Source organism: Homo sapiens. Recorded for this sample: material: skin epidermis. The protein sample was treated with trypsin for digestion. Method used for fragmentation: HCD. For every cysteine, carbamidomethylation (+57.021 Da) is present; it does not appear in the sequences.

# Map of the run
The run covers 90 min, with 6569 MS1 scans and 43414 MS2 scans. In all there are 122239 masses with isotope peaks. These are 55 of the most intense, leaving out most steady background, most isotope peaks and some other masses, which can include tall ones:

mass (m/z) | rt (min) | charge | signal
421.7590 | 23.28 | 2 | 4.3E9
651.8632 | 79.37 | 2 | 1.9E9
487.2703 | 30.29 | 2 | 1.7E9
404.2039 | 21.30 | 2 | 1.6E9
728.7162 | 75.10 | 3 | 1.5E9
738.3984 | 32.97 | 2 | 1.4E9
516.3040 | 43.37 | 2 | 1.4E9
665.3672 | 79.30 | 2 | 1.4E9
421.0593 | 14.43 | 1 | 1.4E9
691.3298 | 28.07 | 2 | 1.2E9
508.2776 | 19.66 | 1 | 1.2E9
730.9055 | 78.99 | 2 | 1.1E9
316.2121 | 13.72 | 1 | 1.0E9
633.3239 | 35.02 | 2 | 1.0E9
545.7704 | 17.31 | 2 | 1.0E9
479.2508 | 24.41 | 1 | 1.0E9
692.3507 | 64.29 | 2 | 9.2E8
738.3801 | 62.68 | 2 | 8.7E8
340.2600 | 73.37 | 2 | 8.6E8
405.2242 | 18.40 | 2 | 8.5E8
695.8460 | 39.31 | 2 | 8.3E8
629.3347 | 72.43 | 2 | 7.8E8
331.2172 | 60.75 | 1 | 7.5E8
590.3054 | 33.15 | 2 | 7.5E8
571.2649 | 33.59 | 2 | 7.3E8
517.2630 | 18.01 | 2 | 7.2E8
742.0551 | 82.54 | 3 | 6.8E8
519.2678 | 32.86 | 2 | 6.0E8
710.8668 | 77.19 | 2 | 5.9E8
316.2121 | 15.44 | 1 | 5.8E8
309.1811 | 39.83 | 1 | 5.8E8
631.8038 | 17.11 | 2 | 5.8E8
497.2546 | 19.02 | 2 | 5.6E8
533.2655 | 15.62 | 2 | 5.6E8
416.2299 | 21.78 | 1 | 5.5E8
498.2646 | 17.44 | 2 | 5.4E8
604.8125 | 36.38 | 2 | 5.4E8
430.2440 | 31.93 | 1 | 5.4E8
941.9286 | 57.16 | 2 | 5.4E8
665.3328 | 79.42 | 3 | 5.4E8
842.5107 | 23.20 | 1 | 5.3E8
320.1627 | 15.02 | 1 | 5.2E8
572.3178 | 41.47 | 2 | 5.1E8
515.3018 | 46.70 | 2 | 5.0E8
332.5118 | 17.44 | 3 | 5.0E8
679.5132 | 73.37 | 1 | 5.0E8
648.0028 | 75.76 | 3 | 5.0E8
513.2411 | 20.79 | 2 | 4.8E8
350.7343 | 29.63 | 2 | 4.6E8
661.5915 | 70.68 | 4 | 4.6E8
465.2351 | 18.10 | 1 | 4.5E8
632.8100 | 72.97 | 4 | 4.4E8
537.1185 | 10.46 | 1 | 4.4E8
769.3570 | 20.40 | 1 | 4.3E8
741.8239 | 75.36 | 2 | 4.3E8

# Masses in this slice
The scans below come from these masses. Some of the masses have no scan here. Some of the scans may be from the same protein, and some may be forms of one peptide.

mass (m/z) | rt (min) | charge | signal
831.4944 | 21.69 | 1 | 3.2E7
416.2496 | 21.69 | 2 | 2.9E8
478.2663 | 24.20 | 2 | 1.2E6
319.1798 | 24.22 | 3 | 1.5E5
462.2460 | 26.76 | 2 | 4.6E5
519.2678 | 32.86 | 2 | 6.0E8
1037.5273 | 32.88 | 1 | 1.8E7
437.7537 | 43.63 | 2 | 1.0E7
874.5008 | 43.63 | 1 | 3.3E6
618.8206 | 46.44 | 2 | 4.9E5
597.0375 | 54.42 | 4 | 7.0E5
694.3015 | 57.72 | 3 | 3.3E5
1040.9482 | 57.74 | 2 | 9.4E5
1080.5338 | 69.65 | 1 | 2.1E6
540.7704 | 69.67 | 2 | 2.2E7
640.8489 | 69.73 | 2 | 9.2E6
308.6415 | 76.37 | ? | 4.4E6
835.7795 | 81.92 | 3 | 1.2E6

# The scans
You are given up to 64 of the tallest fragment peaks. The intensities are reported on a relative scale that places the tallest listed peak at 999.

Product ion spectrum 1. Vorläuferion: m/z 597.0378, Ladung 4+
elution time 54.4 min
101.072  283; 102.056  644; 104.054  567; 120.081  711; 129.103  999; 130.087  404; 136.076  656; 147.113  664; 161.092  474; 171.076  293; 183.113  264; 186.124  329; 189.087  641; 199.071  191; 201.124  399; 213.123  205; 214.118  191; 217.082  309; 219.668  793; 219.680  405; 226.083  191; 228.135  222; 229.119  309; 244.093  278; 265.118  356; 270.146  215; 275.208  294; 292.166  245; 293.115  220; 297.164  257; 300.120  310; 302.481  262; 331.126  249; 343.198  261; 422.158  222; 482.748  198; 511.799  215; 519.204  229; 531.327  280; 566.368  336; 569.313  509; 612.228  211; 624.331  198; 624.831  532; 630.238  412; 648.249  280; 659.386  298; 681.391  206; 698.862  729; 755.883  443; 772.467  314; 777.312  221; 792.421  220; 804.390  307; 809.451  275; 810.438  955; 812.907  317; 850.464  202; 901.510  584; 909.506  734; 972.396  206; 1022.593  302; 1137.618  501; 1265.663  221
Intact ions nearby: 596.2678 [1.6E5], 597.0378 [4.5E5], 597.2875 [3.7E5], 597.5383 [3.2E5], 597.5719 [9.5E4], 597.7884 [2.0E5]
Identified fragments:
m/z 147.113: y1 +K
m/z 275.208: y2 +K
m/z 566.368: y4 +YK
m/z 681.391: y5 +D
m/z 810.438: y6 +E
m/z 909.506: y7 +V
m/z 1022.593: y8 +L
m/z 511.799: y8²⁺
m/z 1137.618: y9 +D
m/z 569.313: y9²⁺
m/z 698.862: y11²⁺ +MQ
m/z 755.883: y12²⁺ +N
m/z 812.907: y13²⁺ +N
m/z 189.087: b2 +TS
m/z 519.204: b5 +Q[Deamidated]NS
m/z 648.249: b6 +E
m/z 129.103: y1-H2O
m/z 130.087: y1-NH3
m/z 792.421: y6-H2O
m/z 624.331: y10-H2O²⁺
m/z 624.831: y10-NH3²⁺
m/z 804.390: y13-NH3²⁺
m/z 171.076: b2-H2O
m/z 300.120: b3-H2O
m/z 630.238: b6-H2O
m/z 972.396: b9-NH3
m/z 161.092: a2
m/z 199.071: internal SQ[Deamidated]-H2O
m/z 201.124: internal DL-CO
m/z 217.082: internal SQ[Deamidated]
m/z 228.135: internal LN
m/z 229.119: internal DL
m/z 244.093: internal Q[Deamidated]N
m/z 292.166: internal YK
m/z 331.126: internal SQ[Deamidated]N
m/z 101.072: imm(Q)
m/z 102.056: imm(E)
m/z 104.054: imm(M)
m/z 136.076: imm(Y)
Candidates, best first:
  TSQ[Deamidated]NSELNNMQDLVEDYKKK | 70%
  TSQN[Deamidated]SELNNMQDLVEDYKKK | 30%
Same sequence; the site is what is uncertain.

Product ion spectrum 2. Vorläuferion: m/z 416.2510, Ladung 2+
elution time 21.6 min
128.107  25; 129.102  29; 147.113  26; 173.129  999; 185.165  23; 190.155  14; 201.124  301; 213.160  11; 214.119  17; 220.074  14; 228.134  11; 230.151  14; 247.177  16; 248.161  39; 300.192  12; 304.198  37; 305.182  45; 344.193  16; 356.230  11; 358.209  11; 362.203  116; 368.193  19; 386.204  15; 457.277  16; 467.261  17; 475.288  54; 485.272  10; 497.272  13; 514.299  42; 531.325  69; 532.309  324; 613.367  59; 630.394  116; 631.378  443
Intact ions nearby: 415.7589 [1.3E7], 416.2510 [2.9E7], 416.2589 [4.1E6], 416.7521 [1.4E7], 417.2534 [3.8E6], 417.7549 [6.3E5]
Identified fragments:
m/z 147.113: y1 +K
m/z 248.161: y2 +T
m/z 305.182: y3 +G
m/z 362.203: y4 +G
m/z 475.288: y5 +L
m/z 532.309: y6 +G
m/z 631.378: y7 +V
m/z 201.124: b2 +SL
m/z 300.192: b3 +V
m/z 129.102: y1-H2O
m/z 230.151: y2-H2O
m/z 344.193: y4-H2O
m/z 457.277: y5-H2O
m/z 514.299: y6-H2O
m/z 613.367: y7-H2O
m/z 173.129: a2
m/z 185.165: internal LV-CO
m/z 213.160: internal LV
m/z 228.134: internal GLG
Candidates, best first:
  SLVGLGGTK | 99%

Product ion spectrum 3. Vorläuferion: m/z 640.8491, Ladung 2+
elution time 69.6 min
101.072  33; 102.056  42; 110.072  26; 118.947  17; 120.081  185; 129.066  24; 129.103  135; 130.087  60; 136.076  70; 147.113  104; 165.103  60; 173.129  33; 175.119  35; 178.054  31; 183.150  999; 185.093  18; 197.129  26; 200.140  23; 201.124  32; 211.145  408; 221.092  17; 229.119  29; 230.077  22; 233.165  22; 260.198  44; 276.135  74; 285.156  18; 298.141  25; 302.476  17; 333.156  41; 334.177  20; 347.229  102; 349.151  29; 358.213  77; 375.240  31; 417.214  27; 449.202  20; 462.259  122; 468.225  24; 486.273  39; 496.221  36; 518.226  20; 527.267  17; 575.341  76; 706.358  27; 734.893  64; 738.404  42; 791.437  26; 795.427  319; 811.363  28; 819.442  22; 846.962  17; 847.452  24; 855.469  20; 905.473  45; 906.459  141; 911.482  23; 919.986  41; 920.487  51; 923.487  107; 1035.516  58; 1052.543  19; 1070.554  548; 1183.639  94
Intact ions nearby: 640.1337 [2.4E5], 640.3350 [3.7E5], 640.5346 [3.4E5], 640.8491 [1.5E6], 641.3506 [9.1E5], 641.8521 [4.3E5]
Identified fragments:
m/z 147.113: y1 +K
m/z 260.198: y2 +L
m/z 347.229: y3 +S
m/z 462.259: y4 +D
m/z 575.341: y5 +I
m/z 738.404: y6 +Y
m/z 795.427: y7 +G
m/z 923.487: y8 +Q
m/z 1070.554: y9 +F
m/z 1183.639: y10 +I
m/z 211.145: b2 +PI
m/z 358.213: b3 +F
m/z 486.273: b4 +Q
m/z 706.358: b6 +GY
m/z 819.442: b7 +I
m/z 129.103: y1-H2O
m/z 130.087: y1-NH3
m/z 905.473: y8-H2O
m/z 906.459: y8-NH3
m/z 1052.543: y9-H2O
m/z 527.267: y9-NH3²⁺
m/z 183.150: a2
m/z 173.129: internal SL-CO
m/z 201.124: internal SL
m/z 221.092: internal GY
m/z 229.119: internal ID
m/z 276.135: internal FQ
m/z 333.156: internal FQG
m/z 334.177: internal GYI
m/z 349.151: internal QGY
m/z 449.202: internal GYID
m/z 496.221: internal FQGY
m/z 101.072: imm(Q)
m/z 120.081: imm(F)
m/z 136.076: imm(Y)
Candidates, best first:
  PIFQGYIDSLK | 99%

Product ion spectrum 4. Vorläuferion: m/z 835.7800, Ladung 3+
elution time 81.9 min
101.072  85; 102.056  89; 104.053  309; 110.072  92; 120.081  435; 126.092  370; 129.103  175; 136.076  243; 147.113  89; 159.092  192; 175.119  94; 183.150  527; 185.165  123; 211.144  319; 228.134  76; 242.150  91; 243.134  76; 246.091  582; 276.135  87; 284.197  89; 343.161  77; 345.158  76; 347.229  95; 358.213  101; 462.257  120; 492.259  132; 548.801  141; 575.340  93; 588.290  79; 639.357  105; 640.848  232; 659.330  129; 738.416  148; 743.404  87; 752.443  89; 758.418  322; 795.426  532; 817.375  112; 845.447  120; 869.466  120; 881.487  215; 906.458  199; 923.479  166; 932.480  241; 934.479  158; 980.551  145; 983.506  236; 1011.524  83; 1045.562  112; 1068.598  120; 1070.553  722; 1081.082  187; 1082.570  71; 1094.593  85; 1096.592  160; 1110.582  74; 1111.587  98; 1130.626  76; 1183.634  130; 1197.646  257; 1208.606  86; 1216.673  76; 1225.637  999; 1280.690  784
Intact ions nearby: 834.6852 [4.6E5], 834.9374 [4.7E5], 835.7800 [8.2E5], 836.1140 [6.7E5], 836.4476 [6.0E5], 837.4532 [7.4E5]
Compared with scan 3, the neutral mass is about 1224.63 Da heavier. The peaks in common include that scan's y1, y3, y4, y5, y7, y8, y9 and y10.
Identified fragments:
m/z 147.113: y1 +K
m/z 347.229: y3 +SL
m/z 462.257: y4 +D
m/z 575.340: y5 +I
m/z 795.426: y7 +GY
m/z 923.479: y8 +Q
m/z 1070.553: y9 +F
m/z 1183.634: y10 +I
m/z 1280.690: y11 +P
m/z 640.848: y11²⁺
m/z 1081.082: y19²⁺
m/z 1130.626: y20²⁺ +V
m/z 246.091: b2 +MN
m/z 345.158: b3 +V
m/z 659.330: b6 +GTR
m/z 869.466: b8 +PI
m/z 983.506: b9 +N
m/z 492.259: b9²⁺
m/z 1096.592: b10 +L
m/z 548.801: b10²⁺
m/z 1225.637: b11 +E
m/z 129.103: y1-H2O
m/z 906.458: y8-NH3
m/z 1208.606: b11-NH3
m/z 1068.598: a10
m/z 1197.646: a11
m/z 183.150: internal PI-CO
m/z 211.144: internal PI
m/z 228.134: internal IN
m/z 243.134: internal LE
m/z 276.135: internal FQ
m/z 358.213: internal PIF
m/z 101.072: imm(Q)
m/z 102.056: imm(E)
m/z 104.053: imm(M)
m/z 120.081: imm(F)
m/z 136.076: imm(Y)
Candidates, best first:
  MNVGTRPINLEPIFQGYIDSLK | 99%

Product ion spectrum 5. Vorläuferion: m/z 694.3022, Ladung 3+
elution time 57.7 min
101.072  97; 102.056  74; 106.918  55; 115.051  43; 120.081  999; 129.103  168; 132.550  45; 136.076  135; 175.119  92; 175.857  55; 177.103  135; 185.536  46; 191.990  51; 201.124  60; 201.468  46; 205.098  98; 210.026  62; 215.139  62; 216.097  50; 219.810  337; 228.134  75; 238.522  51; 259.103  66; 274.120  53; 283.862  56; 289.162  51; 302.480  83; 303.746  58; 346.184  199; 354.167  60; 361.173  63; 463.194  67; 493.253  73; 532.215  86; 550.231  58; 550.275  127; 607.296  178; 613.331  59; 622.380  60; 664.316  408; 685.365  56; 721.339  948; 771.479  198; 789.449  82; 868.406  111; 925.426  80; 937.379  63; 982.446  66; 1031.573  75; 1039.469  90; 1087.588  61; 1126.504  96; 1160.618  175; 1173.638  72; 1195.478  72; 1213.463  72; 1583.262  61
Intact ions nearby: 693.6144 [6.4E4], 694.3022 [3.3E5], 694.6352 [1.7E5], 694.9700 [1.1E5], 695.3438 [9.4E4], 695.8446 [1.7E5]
Identified fragments:
m/z 175.119: y1 +R
m/z 289.162: y3 +GG
m/z 346.184: y4 +G
m/z 493.253: y5 +F
m/z 550.275: y6 +G
m/z 607.296: y7 +G
m/z 664.316: y8 +G
m/z 721.339: y9 +G
m/z 361.173: y9²⁺
m/z 868.406: y10 +F
m/z 925.426: y11 +G
m/z 982.446: y12 +G
m/z 1039.469: y13 +G
m/z 1126.504: y14 +S
m/z 115.051: b2 +GG
m/z 259.103: b4 +GS
m/z 550.231: b7 +SFG
m/z 532.215: b7-H2O
m/z 937.379: b12-H2O
m/z 1195.478: b16-H2O
m/z 177.103: internal FG-CO
m/z 205.098: internal FG
m/z 120.081: imm(F)
Candidates, best first:
  GGGSSFGGGSGFSGGGFGGGGFGGGR | 99%

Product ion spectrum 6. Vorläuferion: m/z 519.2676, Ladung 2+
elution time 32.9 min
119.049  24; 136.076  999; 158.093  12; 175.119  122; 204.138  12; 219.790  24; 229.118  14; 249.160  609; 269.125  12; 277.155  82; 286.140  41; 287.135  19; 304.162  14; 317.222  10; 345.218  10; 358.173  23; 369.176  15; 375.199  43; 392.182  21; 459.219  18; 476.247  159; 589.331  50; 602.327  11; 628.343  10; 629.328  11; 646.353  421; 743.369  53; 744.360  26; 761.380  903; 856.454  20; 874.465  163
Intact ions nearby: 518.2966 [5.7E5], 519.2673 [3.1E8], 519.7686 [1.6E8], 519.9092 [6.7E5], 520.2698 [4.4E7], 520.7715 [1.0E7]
Identified fragments:
m/z 175.119: y1 +R
m/z 304.162: y2 +E
m/z 375.199: y3 +A
m/z 476.247: y4 +T
m/z 589.331: y5 +L
m/z 646.353: y6 +G
m/z 761.380: y7 +D
m/z 874.465: y8 +L
m/z 277.155: b2 +YL
m/z 392.182: b3 +D
m/z 158.093: y1-NH3
m/z 287.135: y2-NH3
m/z 358.173: y3-NH3
m/z 459.219: y4-NH3
m/z 628.343: y6-H2O
m/z 629.328: y6-NH3
m/z 743.369: y7-H2O
m/z 744.360: y7-NH3
m/z 856.454: y8-H2O
m/z 249.160: a2
m/z 229.118: internal LD
m/z 286.140: internal LDG
m/z 136.076: imm(Y)
Candidates, best first:
  YLDGLTAER | 99%

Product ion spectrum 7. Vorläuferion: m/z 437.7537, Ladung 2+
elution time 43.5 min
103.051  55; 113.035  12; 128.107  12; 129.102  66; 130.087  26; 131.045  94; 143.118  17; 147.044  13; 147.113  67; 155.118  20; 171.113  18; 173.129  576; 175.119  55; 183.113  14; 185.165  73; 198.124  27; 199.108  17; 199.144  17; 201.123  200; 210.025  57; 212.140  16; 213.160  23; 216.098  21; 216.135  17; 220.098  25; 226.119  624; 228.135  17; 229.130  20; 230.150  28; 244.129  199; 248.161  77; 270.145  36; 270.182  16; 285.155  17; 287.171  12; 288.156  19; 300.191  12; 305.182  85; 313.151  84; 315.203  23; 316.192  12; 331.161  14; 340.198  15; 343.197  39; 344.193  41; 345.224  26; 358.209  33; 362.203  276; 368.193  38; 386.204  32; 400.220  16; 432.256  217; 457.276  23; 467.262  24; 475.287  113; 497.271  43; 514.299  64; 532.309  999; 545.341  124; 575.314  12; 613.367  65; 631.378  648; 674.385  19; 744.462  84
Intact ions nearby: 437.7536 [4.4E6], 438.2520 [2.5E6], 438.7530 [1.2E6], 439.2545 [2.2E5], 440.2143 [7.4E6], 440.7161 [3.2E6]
Compared with scan 2, the neutral mass is about 43.01 Da heavier. The peaks in common include that scan's y1, y2, y3, y4, y5, y6 and y7. Moved by the same mass: that scan's b2 to 244.129, b3 to 343.197.
Identified fragments:
m/z 147.113: y1 +K
m/z 248.161: y2 +T
m/z 305.182: y3 +G
m/z 362.203: y4 +G
m/z 475.287: y5 +L
m/z 532.309: y6 +G
m/z 631.378: y7 +V
m/z 316.192: y7²⁺
m/z 744.462: y8 +L
m/z 131.045: b1 +[Carbamyl]-S
m/z 244.129: b2 +L
m/z 343.197: b3 +V
m/z 400.220: b4 +G
m/z 129.102: y1-H2O
m/z 130.087: y1-NH3
m/z 230.150: y2-H2O
m/z 287.171: y3-H2O
m/z 288.156: y3-NH3
m/z 344.193: y4-H2O
m/z 457.276: y5-H2O
m/z 514.299: y6-H2O
m/z 613.367: y7-H2O
m/z 226.119: b2-H2O
m/z 103.051: a1
m/z 216.135: a2
m/z 315.203: a3
m/z 143.118: internal GL-CO
m/z 171.113: internal GL
m/z 185.165: internal LV-CO
m/z 213.160: internal LV
m/z 216.098: internal GGT
m/z 228.135: internal GLG
m/z 270.182: internal LVG
m/z 285.155: internal GLGG
Candidates, best first:
  [Carbamyl]-SLVGLGGTK | 90%

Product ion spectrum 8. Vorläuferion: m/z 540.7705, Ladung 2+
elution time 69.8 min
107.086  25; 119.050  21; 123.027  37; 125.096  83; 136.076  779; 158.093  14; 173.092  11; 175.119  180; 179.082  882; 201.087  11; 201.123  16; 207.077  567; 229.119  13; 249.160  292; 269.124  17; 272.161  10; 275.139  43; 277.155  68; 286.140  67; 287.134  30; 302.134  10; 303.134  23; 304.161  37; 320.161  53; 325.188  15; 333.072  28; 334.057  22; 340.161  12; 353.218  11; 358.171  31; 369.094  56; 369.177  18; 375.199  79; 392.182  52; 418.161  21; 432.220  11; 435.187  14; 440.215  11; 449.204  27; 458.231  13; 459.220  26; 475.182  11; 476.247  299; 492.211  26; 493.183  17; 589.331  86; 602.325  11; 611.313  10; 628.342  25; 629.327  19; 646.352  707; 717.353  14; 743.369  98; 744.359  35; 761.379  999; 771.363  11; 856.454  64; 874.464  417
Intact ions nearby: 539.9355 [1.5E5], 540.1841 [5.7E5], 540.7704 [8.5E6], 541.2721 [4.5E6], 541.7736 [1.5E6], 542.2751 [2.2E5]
Relative to scan 6, this peptide measures about 43.01 Da heavier. Shared peaks include scan 6's y1, y2, y3, y4, y5, y6, y7 and y8. Shifted by that mass: scan 6's b2 to 320.161, b3 to 435.187.
Identified fragments:
m/z 175.119: y1 +R
m/z 304.161: y2 +E
m/z 375.199: y3 +A
m/z 476.247: y4 +T
m/z 589.331: y5 +L
m/z 646.352: y6 +G
m/z 761.379: y7 +D
m/z 874.464: y8 +L
m/z 207.077: b1 +[Carbamyl]-Y
m/z 320.161: b2 +L
m/z 435.187: b3 +D
m/z 492.211: b4 +G
m/z 158.093: y1-NH3
m/z 287.134: y2-NH3
m/z 358.171: y3-NH3
m/z 459.220: y4-NH3
m/z 628.342: y6-H2O
m/z 629.327: y6-NH3
m/z 743.369: y7-H2O
m/z 744.359: y7-NH3
m/z 856.454: y8-H2O
m/z 179.082: a1
m/z 173.092: internal TA
m/z 201.087: internal AE
m/z 201.123: internal LD-CO
m/z 229.119: internal LD
m/z 272.161: internal GLT
m/z 286.140: internal LDG
m/z 302.134: internal TAE
m/z 136.076: imm(Y)
Candidates, best first:
  [Carbamyl]-YLDGLTAER | 85%
  another sequence or form | 15%

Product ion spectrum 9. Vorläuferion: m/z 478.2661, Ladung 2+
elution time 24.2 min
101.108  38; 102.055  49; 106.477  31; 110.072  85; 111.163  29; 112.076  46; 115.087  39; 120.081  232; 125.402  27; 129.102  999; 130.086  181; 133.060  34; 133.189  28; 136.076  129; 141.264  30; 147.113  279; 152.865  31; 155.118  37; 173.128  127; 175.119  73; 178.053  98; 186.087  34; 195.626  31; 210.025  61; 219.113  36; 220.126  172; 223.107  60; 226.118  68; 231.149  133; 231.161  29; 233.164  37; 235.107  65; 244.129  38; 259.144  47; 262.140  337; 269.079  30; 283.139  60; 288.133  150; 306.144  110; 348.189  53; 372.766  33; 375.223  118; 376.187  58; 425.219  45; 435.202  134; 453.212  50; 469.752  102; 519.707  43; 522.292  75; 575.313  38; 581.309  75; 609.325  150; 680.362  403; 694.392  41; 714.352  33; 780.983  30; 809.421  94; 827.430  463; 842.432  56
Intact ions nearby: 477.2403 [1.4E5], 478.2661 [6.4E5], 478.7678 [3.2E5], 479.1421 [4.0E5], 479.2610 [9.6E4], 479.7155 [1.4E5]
Identified fragments:
m/z 147.113: y1 +K
m/z 262.140: y2 +D
m/z 375.223: y3 +I
m/z 522.292: y4 +F
m/z 609.325: y5 +S
m/z 680.362: y6 +A
m/z 827.430: y7 +F
m/z 581.309: b5
m/z 694.392: b6 +I
m/z 809.421: b7 +D
m/z 129.102: y1-H2O
m/z 130.086: y1-NH3
m/z 244.129: y2-H2O
m/z 259.144: b2-NH3
m/z 101.108: a1
m/z 469.752: precursor-NH3²⁺
m/z 219.113: internal FA
m/z 235.107: internal SF
m/z 288.133: internal FAS-H2O
m/z 306.144: internal FAS
m/z 348.189: internal SFI
m/z 376.187: internal FID
m/z 453.212: internal FASF
m/z 120.081: imm(F)
Candidates, best first:
  KFASFIDK | 99%

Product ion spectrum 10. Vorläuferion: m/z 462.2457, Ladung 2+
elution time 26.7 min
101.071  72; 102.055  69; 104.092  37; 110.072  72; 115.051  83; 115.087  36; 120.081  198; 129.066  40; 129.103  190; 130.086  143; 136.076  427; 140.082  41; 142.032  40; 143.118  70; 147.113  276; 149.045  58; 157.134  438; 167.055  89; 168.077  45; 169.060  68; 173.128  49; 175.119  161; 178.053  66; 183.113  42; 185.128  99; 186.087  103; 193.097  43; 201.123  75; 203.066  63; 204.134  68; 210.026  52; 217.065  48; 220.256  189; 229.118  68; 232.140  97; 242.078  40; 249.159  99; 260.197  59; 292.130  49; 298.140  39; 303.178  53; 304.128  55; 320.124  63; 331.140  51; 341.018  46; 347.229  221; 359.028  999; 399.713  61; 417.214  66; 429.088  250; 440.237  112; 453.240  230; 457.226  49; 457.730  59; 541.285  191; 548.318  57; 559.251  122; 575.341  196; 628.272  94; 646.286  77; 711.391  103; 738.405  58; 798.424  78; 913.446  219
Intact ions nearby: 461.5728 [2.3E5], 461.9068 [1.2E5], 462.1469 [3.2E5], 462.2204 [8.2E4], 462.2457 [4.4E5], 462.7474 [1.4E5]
Compared with scan 3, this peptide measures about 357.21 Da lighter. The peaks in common include scan 3's y1, y2, y3, y5 and y6.
Identified fragments:
m/z 147.113: y1 +K
m/z 260.197: y2 +L
m/z 347.229: y3 +S
m/z 575.341: y5 +ID
m/z 738.405: y6 +Y
m/z 186.087: b2 +QG
m/z 129.103: y1-H2O
m/z 130.086: y1-NH3
m/z 168.077: b2-H2O
m/z 169.060: b2-NH3
m/z 331.140: b3-H2O
m/z 559.251: b5-H2O
m/z 646.286: b6-H2O
m/z 101.071: a1
m/z 453.240: precursor-H2O²⁺
m/z 136.076: imm(Y)
Candidates, best first:
  QGYIDSLK | 99%

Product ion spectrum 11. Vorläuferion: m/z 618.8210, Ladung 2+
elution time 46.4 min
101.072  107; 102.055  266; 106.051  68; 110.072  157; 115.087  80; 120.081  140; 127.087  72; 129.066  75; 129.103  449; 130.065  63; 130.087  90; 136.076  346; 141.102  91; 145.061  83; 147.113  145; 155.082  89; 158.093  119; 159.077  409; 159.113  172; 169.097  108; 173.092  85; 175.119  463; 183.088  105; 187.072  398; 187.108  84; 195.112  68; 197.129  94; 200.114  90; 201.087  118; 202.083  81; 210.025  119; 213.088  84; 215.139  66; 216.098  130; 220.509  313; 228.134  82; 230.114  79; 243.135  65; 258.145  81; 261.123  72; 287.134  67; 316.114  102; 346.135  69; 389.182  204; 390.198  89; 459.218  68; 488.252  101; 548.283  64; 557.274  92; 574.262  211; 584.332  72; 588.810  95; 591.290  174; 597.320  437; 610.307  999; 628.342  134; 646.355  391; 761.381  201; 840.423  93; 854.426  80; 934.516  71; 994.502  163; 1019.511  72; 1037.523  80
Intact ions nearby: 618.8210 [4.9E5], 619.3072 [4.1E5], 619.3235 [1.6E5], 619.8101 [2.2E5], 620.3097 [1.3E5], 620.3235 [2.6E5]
Identified fragments:
m/z 175.119: y1 +R
m/z 646.355: y6
m/z 1037.523: y9 +YLD
m/z 200.114: b1 +[Carbamyl]-R
m/z 591.290: b4 +YLD
m/z 761.381: b6 +GL
m/z 158.093: y1-NH3
m/z 287.134: y2-NH3
m/z 459.218: y4-NH3
m/z 628.342: y6-H2O
m/z 1019.511: y9-H2O
m/z 574.262: b4-NH3
m/z 610.307: precursor-NH3²⁺
m/z 102.055: imm(E)
m/z 136.076: imm(Y)
Candidates, best first:
  [Carbamyl]-RYLDGLTAER | 40%
  another sequence or form | 60%

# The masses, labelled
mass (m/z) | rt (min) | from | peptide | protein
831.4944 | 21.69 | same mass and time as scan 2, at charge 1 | SLVGLGGTK | KRT2 (or a close relative)
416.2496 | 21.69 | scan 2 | SLVGLGGTK | KRT2 (or a close relative)
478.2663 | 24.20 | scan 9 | KFASFIDK | KRT2 (or a close relative)
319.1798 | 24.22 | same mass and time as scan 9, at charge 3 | KFASFIDK | KRT2 (or a close relative)
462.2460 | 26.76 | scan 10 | QGYIDSLK | KRT2 (or a close relative)
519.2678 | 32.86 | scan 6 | YLDGLTAER | KRT2 (or a close relative)
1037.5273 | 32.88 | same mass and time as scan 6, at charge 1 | YLDGLTAER | KRT2 (or a close relative)
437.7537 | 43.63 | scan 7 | [Carbamyl]-SLVGLGGTK | KRT2 (or a close relative)
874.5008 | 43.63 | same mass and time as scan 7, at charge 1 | [Carbamyl]-SLVGLGGTK | KRT2 (or a close relative)
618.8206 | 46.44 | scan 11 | [Carbamyl]-RYLDGLTAER (only a guess) | KRT2 (or a close relative), if the peptide is right
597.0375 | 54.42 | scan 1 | TSQ[Deamidated]NSELNNMQDLVEDYKKK (site uncertain) | KRT2 (or a close relative)
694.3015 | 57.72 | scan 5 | GGGSSFGGGSGFSGGGFGGGGFGGGR | KRT2 (or a close relative)
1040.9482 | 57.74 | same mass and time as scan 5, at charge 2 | GGGSSFGGGSGFSGGGFGGGGFGGGR | KRT2 (or a close relative)
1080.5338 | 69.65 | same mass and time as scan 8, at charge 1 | [Carbamyl]-YLDGLTAER | KRT2 (or a close relative)
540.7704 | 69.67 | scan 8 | [Carbamyl]-YLDGLTAER | KRT2 (or a close relative)
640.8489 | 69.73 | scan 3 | PIFQGYIDSLK | KRT2 (or a close relative)
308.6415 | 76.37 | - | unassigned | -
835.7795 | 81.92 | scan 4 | MNVGTRPINLEPIFQGYIDSLK | KRT2 (or a close relative)

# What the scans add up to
- Scans 1, 2, 3, 4, 5, 6, 7, 8, 9 and 10: 8 peptides of Keratin, type II cytoskeletal 2 epidermal (KRT2, P35908). These scans cover residues 62-70, 97-122, 188-195, 216-237 and 239-267 of its 639 residues. 1 of the peptides could also come from a close relative. Scan 11 may belong here too.